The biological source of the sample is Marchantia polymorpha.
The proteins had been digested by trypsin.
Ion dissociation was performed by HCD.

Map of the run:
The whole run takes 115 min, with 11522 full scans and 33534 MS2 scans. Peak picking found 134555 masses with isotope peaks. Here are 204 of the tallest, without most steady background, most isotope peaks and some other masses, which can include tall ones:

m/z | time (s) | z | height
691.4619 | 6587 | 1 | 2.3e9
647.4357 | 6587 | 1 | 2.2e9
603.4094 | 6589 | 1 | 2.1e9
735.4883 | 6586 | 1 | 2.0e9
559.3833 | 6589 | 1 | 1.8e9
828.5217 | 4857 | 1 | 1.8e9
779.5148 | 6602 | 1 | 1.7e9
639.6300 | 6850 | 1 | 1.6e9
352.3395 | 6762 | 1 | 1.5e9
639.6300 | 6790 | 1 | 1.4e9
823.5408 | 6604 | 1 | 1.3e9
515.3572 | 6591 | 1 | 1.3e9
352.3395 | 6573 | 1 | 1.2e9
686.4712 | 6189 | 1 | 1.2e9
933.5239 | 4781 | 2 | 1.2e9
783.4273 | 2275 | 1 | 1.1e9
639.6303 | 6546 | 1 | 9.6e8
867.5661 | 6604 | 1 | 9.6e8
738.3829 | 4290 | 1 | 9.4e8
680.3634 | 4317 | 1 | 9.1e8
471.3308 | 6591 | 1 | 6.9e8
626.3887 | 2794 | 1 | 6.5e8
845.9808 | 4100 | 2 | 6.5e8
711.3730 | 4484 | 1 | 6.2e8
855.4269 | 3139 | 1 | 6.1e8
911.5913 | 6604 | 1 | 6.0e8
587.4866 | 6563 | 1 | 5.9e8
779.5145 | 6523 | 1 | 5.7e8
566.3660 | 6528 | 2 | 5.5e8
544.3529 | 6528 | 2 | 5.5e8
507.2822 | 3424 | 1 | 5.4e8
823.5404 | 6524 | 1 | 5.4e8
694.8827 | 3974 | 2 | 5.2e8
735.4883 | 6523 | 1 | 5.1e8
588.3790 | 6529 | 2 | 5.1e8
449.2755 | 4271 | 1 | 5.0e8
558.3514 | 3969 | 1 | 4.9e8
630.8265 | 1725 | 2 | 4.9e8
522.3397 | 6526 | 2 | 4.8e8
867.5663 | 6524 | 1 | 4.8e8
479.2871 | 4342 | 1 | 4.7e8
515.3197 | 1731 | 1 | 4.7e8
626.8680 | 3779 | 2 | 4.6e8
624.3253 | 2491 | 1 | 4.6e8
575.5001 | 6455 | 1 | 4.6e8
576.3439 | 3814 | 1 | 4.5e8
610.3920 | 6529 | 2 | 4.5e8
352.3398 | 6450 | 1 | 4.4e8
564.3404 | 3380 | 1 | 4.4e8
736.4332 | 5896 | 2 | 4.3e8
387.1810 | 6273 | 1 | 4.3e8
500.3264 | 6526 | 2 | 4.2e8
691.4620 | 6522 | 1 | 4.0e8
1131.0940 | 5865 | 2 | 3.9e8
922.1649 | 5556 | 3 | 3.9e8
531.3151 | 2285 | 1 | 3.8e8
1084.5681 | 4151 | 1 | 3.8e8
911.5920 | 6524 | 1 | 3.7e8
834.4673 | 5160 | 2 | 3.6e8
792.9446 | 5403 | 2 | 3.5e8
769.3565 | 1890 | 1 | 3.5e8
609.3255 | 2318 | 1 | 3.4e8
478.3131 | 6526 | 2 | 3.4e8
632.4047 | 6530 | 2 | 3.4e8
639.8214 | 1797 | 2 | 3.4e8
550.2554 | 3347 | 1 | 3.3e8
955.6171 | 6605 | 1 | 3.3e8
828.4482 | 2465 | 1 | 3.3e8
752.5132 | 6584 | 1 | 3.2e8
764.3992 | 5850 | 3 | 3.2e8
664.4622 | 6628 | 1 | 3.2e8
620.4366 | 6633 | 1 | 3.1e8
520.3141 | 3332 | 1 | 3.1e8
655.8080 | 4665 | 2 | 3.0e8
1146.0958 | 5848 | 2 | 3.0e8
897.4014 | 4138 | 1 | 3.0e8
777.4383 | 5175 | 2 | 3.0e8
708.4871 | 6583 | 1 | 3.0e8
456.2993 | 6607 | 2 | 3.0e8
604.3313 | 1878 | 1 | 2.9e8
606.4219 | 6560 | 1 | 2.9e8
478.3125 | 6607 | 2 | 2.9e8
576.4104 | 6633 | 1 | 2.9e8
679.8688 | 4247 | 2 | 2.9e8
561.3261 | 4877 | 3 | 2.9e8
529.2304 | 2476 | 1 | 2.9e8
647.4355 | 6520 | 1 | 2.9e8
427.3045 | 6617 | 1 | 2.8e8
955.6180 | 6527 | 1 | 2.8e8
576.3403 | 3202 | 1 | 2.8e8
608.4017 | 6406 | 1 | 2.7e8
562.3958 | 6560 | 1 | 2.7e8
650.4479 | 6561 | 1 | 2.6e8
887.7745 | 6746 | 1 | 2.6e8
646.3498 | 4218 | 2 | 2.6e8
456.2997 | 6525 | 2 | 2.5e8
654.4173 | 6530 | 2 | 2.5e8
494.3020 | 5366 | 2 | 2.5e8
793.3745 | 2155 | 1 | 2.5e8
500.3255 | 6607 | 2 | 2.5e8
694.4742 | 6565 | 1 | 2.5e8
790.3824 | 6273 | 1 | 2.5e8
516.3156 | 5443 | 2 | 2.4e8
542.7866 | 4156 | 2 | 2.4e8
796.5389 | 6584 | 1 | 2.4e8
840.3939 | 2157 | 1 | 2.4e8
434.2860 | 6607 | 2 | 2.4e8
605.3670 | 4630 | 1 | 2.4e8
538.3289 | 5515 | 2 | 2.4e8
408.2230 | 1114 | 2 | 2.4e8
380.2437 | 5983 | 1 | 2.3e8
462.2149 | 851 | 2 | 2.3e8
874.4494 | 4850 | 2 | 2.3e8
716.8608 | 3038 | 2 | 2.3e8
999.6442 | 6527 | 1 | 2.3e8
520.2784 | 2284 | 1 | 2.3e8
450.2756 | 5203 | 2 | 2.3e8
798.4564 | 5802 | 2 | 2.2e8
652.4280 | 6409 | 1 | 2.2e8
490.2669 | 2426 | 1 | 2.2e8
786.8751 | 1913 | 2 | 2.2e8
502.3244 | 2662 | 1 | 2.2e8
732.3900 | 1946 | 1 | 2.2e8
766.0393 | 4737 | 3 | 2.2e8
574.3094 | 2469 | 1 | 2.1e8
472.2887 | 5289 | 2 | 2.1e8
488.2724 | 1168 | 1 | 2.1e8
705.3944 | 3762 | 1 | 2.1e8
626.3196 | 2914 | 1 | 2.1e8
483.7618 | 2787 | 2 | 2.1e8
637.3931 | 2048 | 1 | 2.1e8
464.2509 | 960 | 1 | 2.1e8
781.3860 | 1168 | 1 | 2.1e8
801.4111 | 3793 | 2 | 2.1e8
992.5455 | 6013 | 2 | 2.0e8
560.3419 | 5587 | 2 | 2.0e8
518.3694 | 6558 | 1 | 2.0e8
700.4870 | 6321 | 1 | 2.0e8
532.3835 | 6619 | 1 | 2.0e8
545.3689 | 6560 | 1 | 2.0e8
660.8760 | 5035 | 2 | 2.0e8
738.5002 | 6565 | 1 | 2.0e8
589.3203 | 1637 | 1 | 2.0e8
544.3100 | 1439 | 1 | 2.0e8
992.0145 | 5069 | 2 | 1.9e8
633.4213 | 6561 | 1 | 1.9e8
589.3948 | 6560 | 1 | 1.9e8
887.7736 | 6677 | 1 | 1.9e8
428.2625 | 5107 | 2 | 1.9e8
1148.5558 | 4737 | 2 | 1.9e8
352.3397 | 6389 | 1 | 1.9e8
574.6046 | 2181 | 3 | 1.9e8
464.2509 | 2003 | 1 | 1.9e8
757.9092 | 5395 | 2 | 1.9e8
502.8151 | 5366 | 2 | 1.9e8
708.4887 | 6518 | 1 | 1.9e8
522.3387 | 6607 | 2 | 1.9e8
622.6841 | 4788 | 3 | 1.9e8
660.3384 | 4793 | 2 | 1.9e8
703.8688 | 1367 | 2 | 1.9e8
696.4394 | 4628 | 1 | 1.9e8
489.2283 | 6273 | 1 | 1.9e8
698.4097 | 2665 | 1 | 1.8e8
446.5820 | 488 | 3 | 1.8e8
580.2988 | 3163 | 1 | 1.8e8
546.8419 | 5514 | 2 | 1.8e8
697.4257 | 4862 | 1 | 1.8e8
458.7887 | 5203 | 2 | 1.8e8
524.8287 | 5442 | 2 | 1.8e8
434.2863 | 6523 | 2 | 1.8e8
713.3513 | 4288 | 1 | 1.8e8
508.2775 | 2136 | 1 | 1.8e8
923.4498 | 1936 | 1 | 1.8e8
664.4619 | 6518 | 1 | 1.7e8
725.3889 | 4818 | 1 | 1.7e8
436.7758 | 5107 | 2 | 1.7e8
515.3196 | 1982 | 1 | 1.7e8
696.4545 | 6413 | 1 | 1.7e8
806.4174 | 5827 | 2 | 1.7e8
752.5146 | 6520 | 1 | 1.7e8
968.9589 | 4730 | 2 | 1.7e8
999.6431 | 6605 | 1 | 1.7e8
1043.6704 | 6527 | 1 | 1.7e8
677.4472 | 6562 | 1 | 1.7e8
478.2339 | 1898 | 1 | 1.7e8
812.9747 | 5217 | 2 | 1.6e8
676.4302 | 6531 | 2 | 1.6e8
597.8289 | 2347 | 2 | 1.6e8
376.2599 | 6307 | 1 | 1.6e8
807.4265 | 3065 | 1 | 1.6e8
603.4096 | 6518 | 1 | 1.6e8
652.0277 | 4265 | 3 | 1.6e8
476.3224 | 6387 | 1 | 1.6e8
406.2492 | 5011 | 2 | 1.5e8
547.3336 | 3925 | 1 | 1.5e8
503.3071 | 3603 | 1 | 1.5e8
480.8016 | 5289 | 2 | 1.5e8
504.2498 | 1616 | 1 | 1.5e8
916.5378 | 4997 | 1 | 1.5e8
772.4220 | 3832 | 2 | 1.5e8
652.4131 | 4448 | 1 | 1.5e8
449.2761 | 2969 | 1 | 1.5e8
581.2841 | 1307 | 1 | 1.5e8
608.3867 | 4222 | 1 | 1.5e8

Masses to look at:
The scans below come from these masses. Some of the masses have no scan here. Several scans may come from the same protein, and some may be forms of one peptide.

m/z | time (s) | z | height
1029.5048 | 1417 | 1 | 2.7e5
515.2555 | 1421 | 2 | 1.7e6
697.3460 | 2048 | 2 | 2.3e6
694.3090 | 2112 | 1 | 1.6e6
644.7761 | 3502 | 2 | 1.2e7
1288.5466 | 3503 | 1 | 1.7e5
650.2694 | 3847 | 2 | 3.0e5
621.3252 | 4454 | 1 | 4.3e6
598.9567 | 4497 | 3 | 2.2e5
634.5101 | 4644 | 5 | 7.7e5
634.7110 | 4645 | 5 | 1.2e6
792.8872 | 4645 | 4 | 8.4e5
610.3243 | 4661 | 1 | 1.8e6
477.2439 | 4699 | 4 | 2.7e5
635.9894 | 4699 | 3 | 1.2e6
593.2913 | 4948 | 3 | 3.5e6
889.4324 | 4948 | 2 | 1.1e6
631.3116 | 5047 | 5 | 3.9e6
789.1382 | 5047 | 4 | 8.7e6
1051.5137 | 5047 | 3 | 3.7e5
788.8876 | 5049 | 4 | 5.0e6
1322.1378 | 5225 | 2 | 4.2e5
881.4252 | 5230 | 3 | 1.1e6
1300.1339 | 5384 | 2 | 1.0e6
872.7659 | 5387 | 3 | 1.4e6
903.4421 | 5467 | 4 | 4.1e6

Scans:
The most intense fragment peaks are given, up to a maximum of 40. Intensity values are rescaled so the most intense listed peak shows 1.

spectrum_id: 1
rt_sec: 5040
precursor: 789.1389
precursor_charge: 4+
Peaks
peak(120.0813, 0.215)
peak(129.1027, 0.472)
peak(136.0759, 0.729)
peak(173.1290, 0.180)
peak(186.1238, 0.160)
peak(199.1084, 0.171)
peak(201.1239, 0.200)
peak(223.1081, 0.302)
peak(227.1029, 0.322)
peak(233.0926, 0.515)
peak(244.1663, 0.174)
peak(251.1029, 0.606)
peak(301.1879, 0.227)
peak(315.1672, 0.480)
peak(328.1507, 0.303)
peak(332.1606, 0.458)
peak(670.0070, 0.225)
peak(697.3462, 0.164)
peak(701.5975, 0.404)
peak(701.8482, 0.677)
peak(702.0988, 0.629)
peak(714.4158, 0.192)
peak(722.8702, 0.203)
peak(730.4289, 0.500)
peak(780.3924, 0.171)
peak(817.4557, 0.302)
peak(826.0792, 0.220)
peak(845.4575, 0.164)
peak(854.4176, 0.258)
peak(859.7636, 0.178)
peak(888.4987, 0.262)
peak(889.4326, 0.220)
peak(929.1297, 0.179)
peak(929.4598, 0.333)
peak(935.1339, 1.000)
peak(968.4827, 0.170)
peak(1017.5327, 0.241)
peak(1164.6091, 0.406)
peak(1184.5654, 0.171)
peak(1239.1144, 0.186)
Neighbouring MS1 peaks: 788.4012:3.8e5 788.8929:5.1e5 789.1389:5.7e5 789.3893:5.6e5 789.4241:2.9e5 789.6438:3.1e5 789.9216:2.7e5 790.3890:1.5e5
Interpreted peaks: 935.1339 is y25+++ | 136.0759 is immonium Y | 701.8482 is y25++++ isotope | 702.0988 is y25++++ 2nd isotope | 251.1029 is b2 | 233.0926 is b2-H2O | 129.1027 is y1-H2O | 332.1606 is b3-H2O | 701.5975 is y25++++ | 227.1029 is int(PE) | 328.1507 is int(PET) | 223.1081 is a2 | 301.1879 is y3 | 826.0792 is y22+++ | 889.4326 is y16++ | 120.0813 is immonium F | 722.8702 is y13++ | 201.1239 is int(IS) | 714.4158 is y7 | 173.1290 is int(IS-CO) | 859.7636 is y23+++ | 244.1663 is y2 | 199.1084 is int(TP) | 1184.5654 is y11 | 845.4575 is y8
First choice: YSVPETPKEDTKAFDFISDHMSNVLGPK via the M+1 peak 0.90

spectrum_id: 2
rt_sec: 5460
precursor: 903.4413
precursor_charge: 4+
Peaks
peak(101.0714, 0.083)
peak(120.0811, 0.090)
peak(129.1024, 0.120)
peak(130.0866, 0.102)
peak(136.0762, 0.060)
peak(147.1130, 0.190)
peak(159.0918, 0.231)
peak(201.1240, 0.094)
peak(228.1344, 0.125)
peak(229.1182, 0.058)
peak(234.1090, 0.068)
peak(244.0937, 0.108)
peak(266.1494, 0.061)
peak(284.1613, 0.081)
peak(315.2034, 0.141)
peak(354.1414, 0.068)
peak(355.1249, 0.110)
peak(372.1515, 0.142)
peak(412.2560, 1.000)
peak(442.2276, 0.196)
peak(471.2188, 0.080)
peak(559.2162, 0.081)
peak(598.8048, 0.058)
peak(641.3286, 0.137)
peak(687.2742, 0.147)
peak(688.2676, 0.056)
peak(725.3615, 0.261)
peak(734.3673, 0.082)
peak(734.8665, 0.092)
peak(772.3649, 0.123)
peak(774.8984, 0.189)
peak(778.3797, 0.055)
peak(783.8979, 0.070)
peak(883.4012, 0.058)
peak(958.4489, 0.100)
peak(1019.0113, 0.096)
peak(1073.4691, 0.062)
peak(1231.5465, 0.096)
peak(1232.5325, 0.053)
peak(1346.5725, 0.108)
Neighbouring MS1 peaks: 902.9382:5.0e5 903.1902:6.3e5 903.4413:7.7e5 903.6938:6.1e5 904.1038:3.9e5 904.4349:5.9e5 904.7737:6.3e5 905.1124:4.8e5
Interpreted peaks: 412.2560 is y4 | 725.3615 is b14-H2O++ | 159.0918 is immonium W | 147.1130 is y1 | 774.8984 is b15-H2O++ | 687.2742 is b6 | 372.1515 is int(QQD) | 315.2034 is y3 | 641.3286 is y6 | 228.1344 is int(VQ) | 772.3649 is y7 | 129.1024 is y1-H2O | 244.0937 is int(QD) | 1346.5725 is y12 | 130.0866 is y1-NH3 | 958.4489 is y8 | 1231.5465 is y11 | 1019.0113 is b19++ | 201.1240 is y2-NH3 | 734.8665 is b14++ isotope | 101.0714 is immonium Q | 734.3673 is b14++ | 559.2162 is b5 | 471.2188 is y8-NH3++ | 783.8979 is b15++ | 1073.4691 is y9 | 266.1494 is int(PPA) | 229.1182 is int(DL) | 883.4012 is b8
First choice: SPNMEQPVKNVAATVVQQDLLDGTDWMNDPPAK via the M+2 peak 0.90

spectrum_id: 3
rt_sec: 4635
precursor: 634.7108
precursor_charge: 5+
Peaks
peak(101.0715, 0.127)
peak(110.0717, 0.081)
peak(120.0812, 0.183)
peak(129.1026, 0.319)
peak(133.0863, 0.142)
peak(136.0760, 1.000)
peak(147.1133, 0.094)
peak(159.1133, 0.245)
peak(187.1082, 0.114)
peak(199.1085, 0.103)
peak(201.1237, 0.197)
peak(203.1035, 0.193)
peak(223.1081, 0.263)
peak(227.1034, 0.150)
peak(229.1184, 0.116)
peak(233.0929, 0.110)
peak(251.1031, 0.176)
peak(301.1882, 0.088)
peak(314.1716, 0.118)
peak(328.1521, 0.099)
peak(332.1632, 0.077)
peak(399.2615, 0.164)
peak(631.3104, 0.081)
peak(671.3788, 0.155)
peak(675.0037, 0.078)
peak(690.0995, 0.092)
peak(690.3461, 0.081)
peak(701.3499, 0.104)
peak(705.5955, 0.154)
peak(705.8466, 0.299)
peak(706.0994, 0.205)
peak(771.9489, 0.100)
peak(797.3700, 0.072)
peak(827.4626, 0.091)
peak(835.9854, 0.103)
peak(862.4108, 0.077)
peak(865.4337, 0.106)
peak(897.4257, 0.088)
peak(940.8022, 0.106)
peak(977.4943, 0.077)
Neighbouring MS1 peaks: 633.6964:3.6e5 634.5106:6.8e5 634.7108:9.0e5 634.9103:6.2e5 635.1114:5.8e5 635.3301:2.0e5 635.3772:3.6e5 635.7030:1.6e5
Interpreted peaks: 136.0760 is immonium Y | 129.1026 is y1-H2O | 223.1081 is a2 | 120.0812 is immonium F | 251.1031 is b2 | 233.0929 is b2-H2O | 865.4337 is y16-CH4SO++ | 328.1521 is int(PET) | 147.1133 is y1 | 301.1882 is y3 | 897.4257 is y16++ | 110.0717 is immonium H | 675.0037 is y18+++ | 332.1632 is b3-H2O
First choice: YSVPETPKEDTKAFDFISDHM(+15.99)SNVLGPK via the M+1 peak 0.60

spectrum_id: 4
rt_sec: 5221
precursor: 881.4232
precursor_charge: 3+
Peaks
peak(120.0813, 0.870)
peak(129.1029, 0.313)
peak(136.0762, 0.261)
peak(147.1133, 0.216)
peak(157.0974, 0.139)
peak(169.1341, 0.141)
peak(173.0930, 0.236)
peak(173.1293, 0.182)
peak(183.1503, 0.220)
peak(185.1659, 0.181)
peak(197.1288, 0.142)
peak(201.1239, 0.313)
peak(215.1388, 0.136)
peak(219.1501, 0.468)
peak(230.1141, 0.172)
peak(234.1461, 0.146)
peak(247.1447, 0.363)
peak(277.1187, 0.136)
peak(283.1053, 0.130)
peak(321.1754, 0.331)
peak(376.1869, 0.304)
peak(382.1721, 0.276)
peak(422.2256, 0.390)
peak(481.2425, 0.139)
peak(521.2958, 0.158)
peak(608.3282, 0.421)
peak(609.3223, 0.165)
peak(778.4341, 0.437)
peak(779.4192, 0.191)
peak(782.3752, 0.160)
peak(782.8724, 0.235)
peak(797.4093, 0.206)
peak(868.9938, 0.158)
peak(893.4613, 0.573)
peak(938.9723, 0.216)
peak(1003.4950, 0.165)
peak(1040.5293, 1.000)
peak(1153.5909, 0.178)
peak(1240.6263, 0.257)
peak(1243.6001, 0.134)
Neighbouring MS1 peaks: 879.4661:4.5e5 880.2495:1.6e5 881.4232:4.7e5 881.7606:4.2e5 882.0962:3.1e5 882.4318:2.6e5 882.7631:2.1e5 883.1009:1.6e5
Interpreted peaks: 1040.5293 is y10 | 120.0813 is immonium F | 893.4613 is y9 | 778.4341 is y8 | 608.3282 is y6 | 422.2256 is y4 | 321.1754 is y3 | 129.1029 is a2 | 201.1239 is int(SL) | 376.1869 is int(LFD) | 382.1721 is b5-NH3 | 147.1133 is y1 | 797.4093 is b9 | 173.1293 is int(SL-CO) | 521.2958 is y5 | 234.1461 is y2 | 481.2425 is b6-NH3 | 157.0974 is b2 | 1243.6001 is y25++
First choice: VGNGAVEGLGMNDSTSLFDGLSVTSSK 0.99

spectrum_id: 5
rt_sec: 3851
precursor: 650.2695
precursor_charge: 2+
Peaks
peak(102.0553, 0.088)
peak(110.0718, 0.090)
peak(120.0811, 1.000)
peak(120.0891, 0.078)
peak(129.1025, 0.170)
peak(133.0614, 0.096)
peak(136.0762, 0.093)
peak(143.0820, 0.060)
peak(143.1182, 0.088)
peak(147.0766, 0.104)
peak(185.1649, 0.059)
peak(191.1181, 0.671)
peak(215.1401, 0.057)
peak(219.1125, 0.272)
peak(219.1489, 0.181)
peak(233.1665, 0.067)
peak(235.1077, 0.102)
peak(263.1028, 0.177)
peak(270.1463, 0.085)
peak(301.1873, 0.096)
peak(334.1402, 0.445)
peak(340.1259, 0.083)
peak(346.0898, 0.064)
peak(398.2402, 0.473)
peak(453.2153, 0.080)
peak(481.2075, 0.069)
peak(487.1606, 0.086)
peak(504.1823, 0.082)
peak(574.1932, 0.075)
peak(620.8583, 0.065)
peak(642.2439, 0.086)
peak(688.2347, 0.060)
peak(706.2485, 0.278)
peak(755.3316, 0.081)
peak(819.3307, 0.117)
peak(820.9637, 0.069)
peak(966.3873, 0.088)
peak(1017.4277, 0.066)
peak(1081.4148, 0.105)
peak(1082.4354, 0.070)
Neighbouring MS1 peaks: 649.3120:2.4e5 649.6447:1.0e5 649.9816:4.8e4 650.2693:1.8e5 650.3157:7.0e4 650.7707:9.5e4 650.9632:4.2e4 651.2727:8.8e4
Interpreted peaks: 120.0811 is immonium F | 191.1181 is a2 | 334.1402 is b3 | 706.2485 is y6 | 219.1125 is b2 | 263.1028 is int(FD) | 819.3307 is y7 | 1081.4148 is y9 | 235.1077 is int(FD-CO) | 133.0614 is y1 | 110.0718 is immonium H | 966.3873 is y8 | 642.2439 is y6-CH4SO | 487.1606 is y4-NH3 | 340.1259 is int(SDH) | 504.1823 is y4 | 755.3316 is y7-CH4SO | 453.2153 is a4 | 481.2075 is b4 | 1017.4277 is y9-CH4SO | 688.2347 is y6-H2O
First choice: AFDFISDHM(+15.99)SN 0.99

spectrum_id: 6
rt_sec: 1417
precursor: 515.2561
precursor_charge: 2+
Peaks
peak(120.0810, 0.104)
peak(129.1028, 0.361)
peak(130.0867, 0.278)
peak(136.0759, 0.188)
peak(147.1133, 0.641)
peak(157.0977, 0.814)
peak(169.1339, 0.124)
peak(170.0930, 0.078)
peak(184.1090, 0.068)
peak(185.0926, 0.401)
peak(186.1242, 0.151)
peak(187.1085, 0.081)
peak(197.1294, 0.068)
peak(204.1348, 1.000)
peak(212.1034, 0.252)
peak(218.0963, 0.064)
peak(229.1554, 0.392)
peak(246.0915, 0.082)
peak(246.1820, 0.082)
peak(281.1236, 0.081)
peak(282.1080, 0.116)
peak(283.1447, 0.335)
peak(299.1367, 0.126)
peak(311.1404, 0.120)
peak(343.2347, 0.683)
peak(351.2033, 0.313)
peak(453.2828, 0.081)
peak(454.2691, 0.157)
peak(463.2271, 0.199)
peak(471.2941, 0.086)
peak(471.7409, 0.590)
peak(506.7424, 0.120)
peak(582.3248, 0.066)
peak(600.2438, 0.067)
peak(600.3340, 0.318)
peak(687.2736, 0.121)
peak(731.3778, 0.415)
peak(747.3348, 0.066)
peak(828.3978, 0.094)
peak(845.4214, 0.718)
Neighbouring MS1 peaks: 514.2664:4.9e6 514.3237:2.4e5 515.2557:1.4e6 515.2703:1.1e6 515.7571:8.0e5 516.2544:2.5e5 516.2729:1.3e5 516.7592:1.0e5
Interpreted peaks: 157.0977 is a2 | 845.4214 is y7 | 343.2347 is y3 | 147.1133 is y1 | 471.7409 is y8++ | 731.3778 is y6 | 185.0926 is b2 | 229.1554 is y2-NH3 | 129.1028 is y1-H2O | 600.3340 is y5 | 130.0867 is y1-NH3 | 212.1034 is int(PN) | 463.2271 is y8-NH3++ | 454.2691 is y4-NH3 | 299.1367 is b3 | 169.1339 is int(PV-CO) | 687.2736 is b6 | 506.7424 is precursor-NH3++ | 282.1080 is b3-NH3 | 828.3978 is y7-NH3 | 471.2941 is y4 | 246.0915 is int(NM) | 246.1820 is y2 | 453.2828 is y4-H2O | 281.1236 is b3-H2O | 197.1294 is int(PV) | 184.1090 is int(PN-CO) | 600.2438 is int(PNMEQ) | 582.3248 is y5-H2O | 218.0963 is int(NM-CO)
First choice: SPNMEQPVK 0.99

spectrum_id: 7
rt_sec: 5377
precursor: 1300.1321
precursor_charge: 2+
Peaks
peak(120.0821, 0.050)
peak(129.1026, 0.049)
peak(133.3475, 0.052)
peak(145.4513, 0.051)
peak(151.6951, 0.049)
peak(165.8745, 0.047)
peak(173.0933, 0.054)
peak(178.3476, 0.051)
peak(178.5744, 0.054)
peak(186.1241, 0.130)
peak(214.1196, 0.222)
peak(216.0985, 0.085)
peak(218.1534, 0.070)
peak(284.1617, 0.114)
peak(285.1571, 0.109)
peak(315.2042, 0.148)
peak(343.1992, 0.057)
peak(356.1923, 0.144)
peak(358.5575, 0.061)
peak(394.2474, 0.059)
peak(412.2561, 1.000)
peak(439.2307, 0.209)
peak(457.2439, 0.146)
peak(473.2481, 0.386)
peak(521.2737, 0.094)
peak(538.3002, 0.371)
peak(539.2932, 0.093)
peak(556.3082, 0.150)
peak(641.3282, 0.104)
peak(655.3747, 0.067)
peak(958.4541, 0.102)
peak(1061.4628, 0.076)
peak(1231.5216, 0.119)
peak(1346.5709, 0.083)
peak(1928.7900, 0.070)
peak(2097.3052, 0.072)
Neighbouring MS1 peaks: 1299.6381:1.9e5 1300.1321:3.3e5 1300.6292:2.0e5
Interpreted peaks: 412.2561 is y4 | 538.3002 is b6-H2O | 214.1196 is b2 | 439.2307 is b5-H2O | 556.3082 is b6 | 315.2042 is y3 | 457.2439 is b5 | 356.1923 is b4 | 186.1241 is a2 | 285.1571 is b3 | 641.3282 is y6 | 958.4541 is y8 | 1346.5709 is y12 | 218.1534 is y2 | 655.3747 is b7 | 394.2474 is y4-H2O | 343.1992 is int(VAAT) | 173.0933 is int(AT) | 129.1026 is y1-H2O
First choice: NVAATVVQQDLLDGTDWMNDPPAK via the M+1 peak 0.99

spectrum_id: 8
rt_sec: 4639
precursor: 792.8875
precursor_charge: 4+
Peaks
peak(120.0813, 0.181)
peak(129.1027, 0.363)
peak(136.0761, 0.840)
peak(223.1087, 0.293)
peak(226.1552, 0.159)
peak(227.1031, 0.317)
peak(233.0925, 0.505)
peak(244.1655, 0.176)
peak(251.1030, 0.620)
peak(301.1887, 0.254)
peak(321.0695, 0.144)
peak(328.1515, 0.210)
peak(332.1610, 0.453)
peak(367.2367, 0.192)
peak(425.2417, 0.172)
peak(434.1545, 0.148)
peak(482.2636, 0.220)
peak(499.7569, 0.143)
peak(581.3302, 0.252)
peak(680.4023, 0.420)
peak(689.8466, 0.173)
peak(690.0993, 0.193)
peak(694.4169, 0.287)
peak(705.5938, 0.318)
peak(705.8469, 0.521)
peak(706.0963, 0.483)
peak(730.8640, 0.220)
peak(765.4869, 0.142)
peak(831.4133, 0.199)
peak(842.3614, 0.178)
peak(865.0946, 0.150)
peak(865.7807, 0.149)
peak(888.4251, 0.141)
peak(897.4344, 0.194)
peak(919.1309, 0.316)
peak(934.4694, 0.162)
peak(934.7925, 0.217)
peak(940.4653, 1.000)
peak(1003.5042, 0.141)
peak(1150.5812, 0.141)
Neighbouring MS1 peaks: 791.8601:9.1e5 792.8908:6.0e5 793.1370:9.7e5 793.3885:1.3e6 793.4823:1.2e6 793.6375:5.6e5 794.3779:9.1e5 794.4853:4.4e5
Interpreted peaks: 940.4653 is y25+++ | 136.0761 is immonium Y | 251.1030 is b2 | 705.8469 is y25++++ isotope | 233.0925 is b2-H2O | 706.0963 is y25++++ 2nd isotope | 332.1610 is b3-H2O | 129.1027 is y1-H2O | 705.5938 is y25++++ | 227.1031 is int(PE) | 223.1087 is a2 | 301.1887 is y3 | 730.8640 is y13++ | 328.1515 is int(PET) | 831.4133 is y22+++ | 897.4344 is y16++ | 367.2367 is int(VLGP) | 120.0813 is immonium F | 244.1655 is y2 | 226.1552 is y2-H2O | 865.0946 is y23+++ | 499.7569 is y9++ | 1003.5042 is y18-NH3++ | 888.4251 is y16-H2O++
First choice: YSVPETPKEDTKAFDFISDHM(+15.99)SNVLGPK 0.90

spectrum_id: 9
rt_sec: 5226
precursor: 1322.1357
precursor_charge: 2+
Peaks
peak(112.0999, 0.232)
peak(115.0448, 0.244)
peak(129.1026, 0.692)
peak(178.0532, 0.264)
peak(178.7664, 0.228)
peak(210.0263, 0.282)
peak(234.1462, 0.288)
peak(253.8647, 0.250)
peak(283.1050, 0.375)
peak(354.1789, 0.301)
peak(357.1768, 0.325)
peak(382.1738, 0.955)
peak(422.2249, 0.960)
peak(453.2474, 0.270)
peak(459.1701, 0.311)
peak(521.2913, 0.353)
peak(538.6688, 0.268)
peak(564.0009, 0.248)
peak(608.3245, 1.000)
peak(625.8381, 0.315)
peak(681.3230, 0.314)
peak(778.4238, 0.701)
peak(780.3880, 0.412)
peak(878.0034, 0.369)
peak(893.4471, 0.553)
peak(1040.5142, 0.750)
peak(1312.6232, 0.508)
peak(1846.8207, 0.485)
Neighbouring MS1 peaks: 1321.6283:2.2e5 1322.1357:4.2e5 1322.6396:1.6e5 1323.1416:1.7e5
Interpreted peaks: 608.3245 is y6 | 422.2249 is y4 | 382.1738 is b5-NH3 | 1040.5142 is y10 | 778.4238 is y8 | 129.1026 is a2 | 893.4471 is y9 | 1312.6232 is precursor-H2O++ | 1846.8207 is b19-H2O | 780.3880 is b9-NH3 | 521.2913 is y5 | 357.1768 is int(GAVE) | 234.1462 is y2
First choice: VGNGAVEGLGMNDSTSLFDGLSVTSSK via the M+1 peak 0.50; alternatively VGNGAVEGLGMN(+0.98)DSTSLFDGLSVTSSK 0.35
Deamidation and a 13C precursor both add about 1 Da.

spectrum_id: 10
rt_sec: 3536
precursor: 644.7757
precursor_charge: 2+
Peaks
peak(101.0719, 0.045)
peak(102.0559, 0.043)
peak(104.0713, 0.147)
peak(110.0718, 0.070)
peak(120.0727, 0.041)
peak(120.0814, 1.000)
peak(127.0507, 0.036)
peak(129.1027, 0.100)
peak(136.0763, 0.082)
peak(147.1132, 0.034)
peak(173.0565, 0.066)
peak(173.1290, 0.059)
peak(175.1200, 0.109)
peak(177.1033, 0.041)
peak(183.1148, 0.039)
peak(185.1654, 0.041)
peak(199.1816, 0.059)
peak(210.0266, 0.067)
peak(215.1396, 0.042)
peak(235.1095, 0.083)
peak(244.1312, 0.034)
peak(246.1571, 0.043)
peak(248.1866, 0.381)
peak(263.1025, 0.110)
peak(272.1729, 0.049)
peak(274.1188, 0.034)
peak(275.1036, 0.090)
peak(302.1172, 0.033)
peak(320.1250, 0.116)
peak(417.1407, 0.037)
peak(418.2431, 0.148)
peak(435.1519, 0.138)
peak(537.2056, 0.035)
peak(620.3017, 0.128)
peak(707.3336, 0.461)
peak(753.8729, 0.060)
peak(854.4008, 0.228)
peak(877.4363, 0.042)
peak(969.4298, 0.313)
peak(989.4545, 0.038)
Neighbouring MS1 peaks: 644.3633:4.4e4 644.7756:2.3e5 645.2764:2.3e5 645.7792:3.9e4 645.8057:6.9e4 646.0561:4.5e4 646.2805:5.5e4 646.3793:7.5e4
Interpreted peaks: 120.0814 is immonium F | 707.3336 is y7 | 969.4298 is y9 | 854.4008 is y8 | 418.2431 is y4 | 435.1519 is b4 | 620.3017 is y6 | 320.1250 is b3 | 263.1025 is int(FD) | 175.1200 is y1 | 235.1095 is int(FS) | 173.0565 is b2 | 246.1571 is y2 | 417.1407 is b4-H2O | 244.1312 is int(ATA) | 302.1172 is b3-H2O
First choice: DGFDFSSDATAR 0.99

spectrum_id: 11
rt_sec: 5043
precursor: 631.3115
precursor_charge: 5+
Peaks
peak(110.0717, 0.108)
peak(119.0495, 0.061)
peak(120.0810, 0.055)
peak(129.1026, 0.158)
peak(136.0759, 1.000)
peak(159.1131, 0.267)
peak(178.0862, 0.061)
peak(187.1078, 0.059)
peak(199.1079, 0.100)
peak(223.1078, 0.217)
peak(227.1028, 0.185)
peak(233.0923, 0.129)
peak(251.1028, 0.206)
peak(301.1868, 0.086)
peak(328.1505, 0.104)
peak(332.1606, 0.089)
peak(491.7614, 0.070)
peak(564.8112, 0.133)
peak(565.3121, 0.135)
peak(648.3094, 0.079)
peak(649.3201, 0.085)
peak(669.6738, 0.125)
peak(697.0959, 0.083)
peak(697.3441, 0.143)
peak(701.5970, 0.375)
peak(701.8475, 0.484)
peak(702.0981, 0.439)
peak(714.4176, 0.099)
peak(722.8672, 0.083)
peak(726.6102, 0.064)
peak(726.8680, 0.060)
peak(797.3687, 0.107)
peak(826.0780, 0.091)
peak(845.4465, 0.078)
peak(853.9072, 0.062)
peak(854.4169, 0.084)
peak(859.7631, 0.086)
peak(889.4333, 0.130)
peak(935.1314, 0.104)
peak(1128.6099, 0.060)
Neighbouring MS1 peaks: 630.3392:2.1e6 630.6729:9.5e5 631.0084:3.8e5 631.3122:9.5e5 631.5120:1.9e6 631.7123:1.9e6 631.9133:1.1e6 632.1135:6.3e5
Against scan 8, the neutral mass is about 16.00 Da lighter. The peaks in common include that scan's b2 and y3. Shifted by that mass, divided by the ion's charge: that scan's y9++ to 491.7614, y13++ to 722.8672, y16++ to 889.4333, y22+++ to 826.0780, y23+++ to 859.7631.
Interpreted peaks: 136.0759 is immonium Y | 159.1131 is int(SV-CO) | 223.1078 is a2 | 251.1028 is b2 | 227.1028 is int(PE) | 129.1026 is y1-H2O | 889.4333 is y16++ | 233.0923 is b2-H2O | 669.6738 is y18+++ | 110.0717 is immonium H | 328.1505 is int(PET) | 935.1314 is y25+++ | 199.1079 is int(TP) | 714.4176 is y7 | 826.0780 is y22+++ | 332.1606 is b3-H2O | 859.7631 is y23+++ | 301.1868 is y3 | 722.8672 is y13++ | 845.4465 is y8 | 491.7614 is y9++ | 853.9072 is y15++ | 187.1078 is int(SV) | 120.0810 is immonium F
First choice: YSVPETPKEDTKAFDFISDHMSNVLGPK 0.90

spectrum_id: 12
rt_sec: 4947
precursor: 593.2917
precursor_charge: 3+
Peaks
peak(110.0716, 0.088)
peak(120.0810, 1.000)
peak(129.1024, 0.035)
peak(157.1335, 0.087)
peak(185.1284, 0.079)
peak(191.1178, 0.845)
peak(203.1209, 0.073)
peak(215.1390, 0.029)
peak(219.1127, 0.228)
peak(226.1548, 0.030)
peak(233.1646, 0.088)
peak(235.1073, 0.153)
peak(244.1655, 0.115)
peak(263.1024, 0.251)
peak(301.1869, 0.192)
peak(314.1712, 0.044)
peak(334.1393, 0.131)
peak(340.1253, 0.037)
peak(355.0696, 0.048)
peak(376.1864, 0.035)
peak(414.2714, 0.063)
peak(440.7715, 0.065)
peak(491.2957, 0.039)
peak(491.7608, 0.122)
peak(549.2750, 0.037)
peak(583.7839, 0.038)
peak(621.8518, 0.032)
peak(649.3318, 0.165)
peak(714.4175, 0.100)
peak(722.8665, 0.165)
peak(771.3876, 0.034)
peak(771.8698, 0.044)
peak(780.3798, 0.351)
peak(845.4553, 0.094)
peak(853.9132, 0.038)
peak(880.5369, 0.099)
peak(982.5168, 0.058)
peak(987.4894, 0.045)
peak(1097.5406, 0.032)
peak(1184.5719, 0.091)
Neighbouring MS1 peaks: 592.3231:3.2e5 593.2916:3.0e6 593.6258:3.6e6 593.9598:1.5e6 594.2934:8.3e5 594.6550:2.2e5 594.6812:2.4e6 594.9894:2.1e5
Against scan 11, this peptide measures about 1374.67 Da lighter. Recurring here: scan 11's y3, y7, y8, y9++, y13++ and y15++.
Interpreted peaks: 120.0810 is immonium F | 191.1178 is a2 | 780.3798 is y14++ | 263.1024 is int(FD) | 219.1127 is b2 | 301.1869 is y3 | 722.8665 is y13++ | 649.3318 is y12++ | 235.1073 is int(FD-CO) | 334.1393 is b3 | 491.7608 is y9++ | 244.1655 is y2 | 714.4175 is y7 | 845.4553 is y8 | 1184.5719 is y11 | 110.0716 is immonium H | 414.2714 is y4 | 982.5168 is y9 | 771.8698 is y14-NH3++ | 853.9132 is y15++ | 583.7839 is y11-H2O++ | 549.2750 is y10++ | 340.1253 is int(SDH) | 376.1864 is int(DFI) | 129.1024 is y1-H2O | 1097.5406 is y10 | 226.1548 is y2-H2O
First choice: AFDFISDHMSNVLGPK 0.99

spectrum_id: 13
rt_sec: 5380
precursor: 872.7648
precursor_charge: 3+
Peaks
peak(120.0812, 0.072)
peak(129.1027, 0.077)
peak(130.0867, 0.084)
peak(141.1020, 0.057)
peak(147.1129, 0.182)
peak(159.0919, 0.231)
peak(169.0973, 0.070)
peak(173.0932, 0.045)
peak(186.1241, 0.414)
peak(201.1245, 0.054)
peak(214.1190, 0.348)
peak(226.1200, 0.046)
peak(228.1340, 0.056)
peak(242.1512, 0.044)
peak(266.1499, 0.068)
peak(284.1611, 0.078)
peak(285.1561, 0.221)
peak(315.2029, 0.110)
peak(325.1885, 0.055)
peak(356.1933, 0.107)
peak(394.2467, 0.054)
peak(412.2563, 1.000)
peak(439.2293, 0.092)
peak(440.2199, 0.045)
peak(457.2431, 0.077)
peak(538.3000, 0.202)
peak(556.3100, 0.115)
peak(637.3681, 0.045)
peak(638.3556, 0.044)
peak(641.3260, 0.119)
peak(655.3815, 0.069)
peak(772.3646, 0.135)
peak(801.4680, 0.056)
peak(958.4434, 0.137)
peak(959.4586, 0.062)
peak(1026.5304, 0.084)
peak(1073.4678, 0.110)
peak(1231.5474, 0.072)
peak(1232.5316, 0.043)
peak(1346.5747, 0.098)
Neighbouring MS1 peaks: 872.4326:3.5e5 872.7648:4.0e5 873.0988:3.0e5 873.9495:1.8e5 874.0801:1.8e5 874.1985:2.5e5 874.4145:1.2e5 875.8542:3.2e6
Interpreted peaks: 412.2563 is y4 | 186.1241 is a2 | 214.1190 is b2 | 159.0919 is immonium W | 285.1561 is b3 | 538.3000 is b6-H2O | 147.1129 is y1 | 641.3260 is y6 | 556.3100 is b6 | 315.2029 is y3 | 356.1933 is b4 | 439.2293 is b5-H2O | 130.0867 is y1-NH3 | 1026.5304 is b10 | 129.1027 is y1-H2O | 457.2431 is b5 | 169.0973 is int(PA) | 655.3815 is b7 | 266.1499 is int(PPA) | 141.1020 is int(PA-CO) | 228.1340 is int(VQ) | 201.1245 is y2-NH3 | 394.2467 is y4-H2O | 637.3681 is b7-H2O | 173.0932 is int(AT) | 242.1512 is int(VAA) | 638.3556 is b7-NH3
First choice: NVAATVVQQDLLDGTDWM(+15.99)NDPPAK via the M+2 peak 0.75; alternatively NVAATVVQQDLLDGTDW(+15.99)MNDPPAK via the M+2 peak 0.15
Same sequence; the site is what is uncertain.

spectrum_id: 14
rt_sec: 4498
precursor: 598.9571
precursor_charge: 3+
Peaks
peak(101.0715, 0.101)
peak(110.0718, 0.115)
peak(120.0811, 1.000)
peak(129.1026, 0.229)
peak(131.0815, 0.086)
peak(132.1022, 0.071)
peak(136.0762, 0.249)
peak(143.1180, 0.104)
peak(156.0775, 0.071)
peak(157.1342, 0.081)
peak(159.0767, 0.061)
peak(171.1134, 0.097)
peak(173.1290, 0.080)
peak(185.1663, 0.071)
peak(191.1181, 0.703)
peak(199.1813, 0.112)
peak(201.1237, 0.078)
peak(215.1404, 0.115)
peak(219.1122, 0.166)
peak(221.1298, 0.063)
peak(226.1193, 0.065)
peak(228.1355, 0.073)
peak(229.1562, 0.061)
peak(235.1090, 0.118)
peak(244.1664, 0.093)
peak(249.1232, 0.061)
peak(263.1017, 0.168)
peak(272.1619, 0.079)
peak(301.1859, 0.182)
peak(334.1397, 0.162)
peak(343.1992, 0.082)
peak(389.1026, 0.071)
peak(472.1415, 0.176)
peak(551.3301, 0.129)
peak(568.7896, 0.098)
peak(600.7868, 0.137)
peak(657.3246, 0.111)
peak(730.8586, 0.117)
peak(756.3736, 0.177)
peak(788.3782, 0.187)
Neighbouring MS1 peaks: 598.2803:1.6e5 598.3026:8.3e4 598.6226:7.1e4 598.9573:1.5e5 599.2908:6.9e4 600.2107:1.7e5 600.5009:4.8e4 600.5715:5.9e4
Interpreted peaks: 120.0811 is immonium F | 191.1181 is a2 | 129.1026 is y1-H2O | 788.3782 is y14++ | 301.1859 is y3 | 756.3736 is y14-CH4SO++ | 263.1017 is int(FD) | 219.1122 is b2 | 334.1397 is b3 | 600.7868 is y11++ | 235.1090 is int(FD-CO) | 730.8586 is y13++ | 110.0718 is immonium H | 657.3246 is y12++ | 143.1180 is int(LG-CO) | 568.7896 is y11-CH4SO++ | 171.1134 is int(LG) | 244.1664 is y2 | 173.1290 is int(IS-CO) | 201.1237 is int(IS)
First choice: AFDFISDHM(+15.99)SNVLGPK via the M+1 peak 0.90

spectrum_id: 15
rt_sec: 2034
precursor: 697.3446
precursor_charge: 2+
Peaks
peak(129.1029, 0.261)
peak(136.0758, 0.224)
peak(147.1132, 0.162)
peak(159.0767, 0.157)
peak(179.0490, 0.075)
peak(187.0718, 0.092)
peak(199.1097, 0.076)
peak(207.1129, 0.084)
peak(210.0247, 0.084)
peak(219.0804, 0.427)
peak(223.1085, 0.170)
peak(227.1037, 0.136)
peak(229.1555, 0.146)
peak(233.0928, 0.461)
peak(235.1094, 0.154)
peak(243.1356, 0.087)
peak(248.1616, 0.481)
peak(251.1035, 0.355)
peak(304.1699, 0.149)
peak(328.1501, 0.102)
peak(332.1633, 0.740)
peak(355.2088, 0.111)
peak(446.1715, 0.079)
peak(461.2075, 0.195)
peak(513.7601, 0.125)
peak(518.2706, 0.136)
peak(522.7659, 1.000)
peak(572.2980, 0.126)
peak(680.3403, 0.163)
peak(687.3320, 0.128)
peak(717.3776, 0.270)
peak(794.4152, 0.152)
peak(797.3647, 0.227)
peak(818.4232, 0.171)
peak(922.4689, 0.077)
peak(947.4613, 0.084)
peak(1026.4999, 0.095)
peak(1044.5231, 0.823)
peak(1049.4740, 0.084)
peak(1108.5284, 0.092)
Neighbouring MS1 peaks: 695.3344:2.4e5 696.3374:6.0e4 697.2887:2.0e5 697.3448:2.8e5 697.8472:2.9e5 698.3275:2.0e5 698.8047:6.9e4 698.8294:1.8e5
Interpreted peaks: 522.7659 is y9++ | 1044.5231 is y9 | 332.1633 is b3-H2O | 248.1616 is y2 | 233.0928 is b2-H2O | 251.1035 is b2 | 717.3776 is y6 | 129.1029 is y1-H2O | 136.0758 is immonium Y | 818.4232 is y7 | 223.1085 is a2 | 147.1132 is y1 | 227.1037 is int(PE) | 572.2980 is y10++ | 513.7601 is y9-H2O++ | 328.1501 is int(PET) | 1026.4999 is y9-H2O | 947.4613 is y8 | 199.1097 is int(TP)
First choice: YSVPETPKEDTK 0.99

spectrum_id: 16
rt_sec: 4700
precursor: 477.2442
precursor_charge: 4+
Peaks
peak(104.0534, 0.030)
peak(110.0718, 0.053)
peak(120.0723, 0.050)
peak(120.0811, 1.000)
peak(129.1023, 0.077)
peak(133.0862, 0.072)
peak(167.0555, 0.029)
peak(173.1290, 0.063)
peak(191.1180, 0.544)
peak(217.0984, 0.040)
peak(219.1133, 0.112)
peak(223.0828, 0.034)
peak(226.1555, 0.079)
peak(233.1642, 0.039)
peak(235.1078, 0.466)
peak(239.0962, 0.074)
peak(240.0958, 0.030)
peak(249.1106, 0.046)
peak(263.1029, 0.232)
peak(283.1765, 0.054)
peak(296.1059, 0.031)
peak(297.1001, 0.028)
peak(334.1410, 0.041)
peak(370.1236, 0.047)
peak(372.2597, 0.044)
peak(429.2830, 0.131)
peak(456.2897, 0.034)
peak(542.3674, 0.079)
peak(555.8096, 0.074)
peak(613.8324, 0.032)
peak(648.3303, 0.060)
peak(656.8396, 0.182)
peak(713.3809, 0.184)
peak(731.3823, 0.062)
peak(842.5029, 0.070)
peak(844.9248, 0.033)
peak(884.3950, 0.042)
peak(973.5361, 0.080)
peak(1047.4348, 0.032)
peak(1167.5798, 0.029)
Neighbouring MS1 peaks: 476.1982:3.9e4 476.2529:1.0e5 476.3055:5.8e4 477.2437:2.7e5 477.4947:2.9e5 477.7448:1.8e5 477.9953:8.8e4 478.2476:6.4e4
Compared with scan 12, the neutral mass is about 128.09 Da heavier. The peaks in common include scan 12's b2 and b3. Moved by the same mass, divided by the ion's charge: scan 12's y2 to 372.2597 (y3 here), y3 to 429.2830 (y4 here), y4 to 542.3674 (y5 here), y9++ to 555.8096 (y10++ here), y12++ to 713.3809 (y13++ here).
Interpreted peaks: 120.0811 is immonium F | 191.1180 is a2 | 235.1078 is int(FD-CO) | 263.1029 is int(FD) | 713.3809 is y13++ | 656.8396 is y12++ | 429.2830 is y4 | 219.1133 is b2 | 226.1555 is int(PK) | 542.3674 is y5 | 129.1023 is y1-H2O | 555.8096 is y10++ | 648.3303 is y12-NH3++ | 283.1765 is int(GPK) | 110.0718 is immonium H | 372.2597 is y3 | 334.1410 is b3 | 104.0534 is immonium M
First choice: AFDFISDHMSNVLGPKK 0.99

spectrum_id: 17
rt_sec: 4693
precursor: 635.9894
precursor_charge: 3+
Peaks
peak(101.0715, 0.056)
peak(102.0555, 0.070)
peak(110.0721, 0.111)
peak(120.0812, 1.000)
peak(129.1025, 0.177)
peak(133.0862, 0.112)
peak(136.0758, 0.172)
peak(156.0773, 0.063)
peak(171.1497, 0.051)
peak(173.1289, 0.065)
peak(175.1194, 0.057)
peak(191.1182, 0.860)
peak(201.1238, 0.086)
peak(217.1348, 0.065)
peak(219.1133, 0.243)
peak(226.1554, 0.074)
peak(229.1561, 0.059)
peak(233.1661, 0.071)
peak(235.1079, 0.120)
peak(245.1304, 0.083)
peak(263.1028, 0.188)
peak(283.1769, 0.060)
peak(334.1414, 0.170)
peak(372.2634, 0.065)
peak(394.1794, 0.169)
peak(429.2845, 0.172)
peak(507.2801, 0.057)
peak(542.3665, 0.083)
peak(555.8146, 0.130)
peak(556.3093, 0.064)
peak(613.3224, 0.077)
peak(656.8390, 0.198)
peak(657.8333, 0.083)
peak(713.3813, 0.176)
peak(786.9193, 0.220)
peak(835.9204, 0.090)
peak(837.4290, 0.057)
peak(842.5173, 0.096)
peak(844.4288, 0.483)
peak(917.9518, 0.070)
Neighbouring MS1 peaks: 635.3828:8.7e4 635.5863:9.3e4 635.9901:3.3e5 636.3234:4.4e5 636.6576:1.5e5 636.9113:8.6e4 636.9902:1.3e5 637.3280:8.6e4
The same neutral mass as scan 16, in a different charge state and at about the same time. The peaks in common include that scan's b2, b3, y3, y4, y5, y10++, y12++ and y13++.
Interpreted peaks: 120.0812 is immonium F | 191.1182 is a2 | 844.4288 is y15++ | 219.1133 is b2 | 786.9193 is y14++ | 656.8390 is y12++ | 263.1028 is int(FD) | 129.1025 is y1-H2O | 713.3813 is y13++ | 429.2845 is y4 | 334.1414 is b3 | 555.8146 is y10++ | 235.1079 is int(FD-CO) | 110.0721 is immonium H | 842.5173 is y8 | 835.9204 is y15-NH3++ | 201.1238 is int(IS) | 542.3665 is y5 | 613.3224 is y11++ | 226.1554 is int(PK) | 917.9518 is y16++ | 173.1289 is int(IS-CO) | 372.2634 is y3 | 283.1769 is int(GPK)
First choice: AFDFISDHMSNVLGPKK 0.99

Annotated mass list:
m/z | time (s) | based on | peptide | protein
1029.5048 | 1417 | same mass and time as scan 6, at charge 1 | SPNMEQPVK | VHS domain-containing protein (A0A176WLE0)
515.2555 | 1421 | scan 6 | SPNMEQPVK | VHS domain-containing protein (A0A176WLE0)
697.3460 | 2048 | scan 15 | YSVPETPKEDTK | VHS domain-containing protein (A0A176WLE0)
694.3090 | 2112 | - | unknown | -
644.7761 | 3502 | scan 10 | DGFDFSSDATAR | VHS domain-containing protein (A0A176WLE0)
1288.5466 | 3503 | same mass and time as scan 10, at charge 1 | DGFDFSSDATAR | VHS domain-containing protein (A0A176WLE0)
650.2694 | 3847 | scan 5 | AFDFISDHM(+15.99)SN | VHS domain-containing protein (A0A176WLE0)
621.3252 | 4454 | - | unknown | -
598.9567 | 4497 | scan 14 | AFDFISDHM(+15.99)SNVLGPK via the M+1 peak | VHS domain-containing protein (A0A176WLE0)
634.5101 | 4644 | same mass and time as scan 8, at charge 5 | YSVPETPKEDTKAFDFISDHM(+15.99)SNVLGPK | VHS domain-containing protein (A0A176WLE0)
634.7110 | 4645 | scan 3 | YSVPETPKEDTKAFDFISDHM(+15.99)SNVLGPK via the M+1 peak (uncertain) | VHS domain-containing protein (A0A176WLE0), if the peptide is right
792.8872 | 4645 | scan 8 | YSVPETPKEDTKAFDFISDHM(+15.99)SNVLGPK | VHS domain-containing protein (A0A176WLE0)
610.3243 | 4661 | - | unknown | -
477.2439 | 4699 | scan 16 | AFDFISDHMSNVLGPKK | VHS domain-containing protein (A0A176WLE0)
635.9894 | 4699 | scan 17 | AFDFISDHMSNVLGPKK | VHS domain-containing protein (A0A176WLE0)
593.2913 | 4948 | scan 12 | AFDFISDHMSNVLGPK | VHS domain-containing protein (A0A176WLE0)
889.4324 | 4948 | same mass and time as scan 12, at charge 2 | AFDFISDHMSNVLGPK | VHS domain-containing protein (A0A176WLE0)
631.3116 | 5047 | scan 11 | YSVPETPKEDTKAFDFISDHMSNVLGPK | VHS domain-containing protein (A0A176WLE0)
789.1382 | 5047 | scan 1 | YSVPETPKEDTKAFDFISDHMSNVLGPK via the M+1 peak | VHS domain-containing protein (A0A176WLE0)
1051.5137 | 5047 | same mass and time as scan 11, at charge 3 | YSVPETPKEDTKAFDFISDHMSNVLGPK | VHS domain-containing protein (A0A176WLE0)
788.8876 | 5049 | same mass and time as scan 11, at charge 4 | YSVPETPKEDTKAFDFISDHMSNVLGPK | VHS domain-containing protein (A0A176WLE0)
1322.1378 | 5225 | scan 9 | VGNGAVEGLGMNDSTSLFDGLSVTSSK via the M+1 peak (uncertain) | VHS domain-containing protein (A0A176WLE0)
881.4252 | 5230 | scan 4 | VGNGAVEGLGMNDSTSLFDGLSVTSSK | VHS domain-containing protein (A0A176WLE0)
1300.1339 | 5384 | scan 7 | NVAATVVQQDLLDGTDWMNDPPAK via the M+1 peak | VHS domain-containing protein (A0A176WLE0)
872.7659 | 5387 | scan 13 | NVAATVVQQDLLDGTDWM(+15.99)NDPPAK via the M+2 peak (site uncertain) | VHS domain-containing protein (A0A176WLE0)
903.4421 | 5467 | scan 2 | SPNMEQPVKNVAATVVQQDLLDGTDWMNDPPAK via the M+2 peak | VHS domain-containing protein (A0A176WLE0)

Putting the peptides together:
- Scans 1, 2, 4, 5, 6, 7, 8, 9, 10, 11, 12, 13, 14, 15, 16 and 17: 10 peptides of VHS domain-containing protein (AXG93_3005s1230, A0A176WLE0). These scans cover residues 432-464, 507-533 and 685-725 of its 727 residues. Scan 3 may belong here too.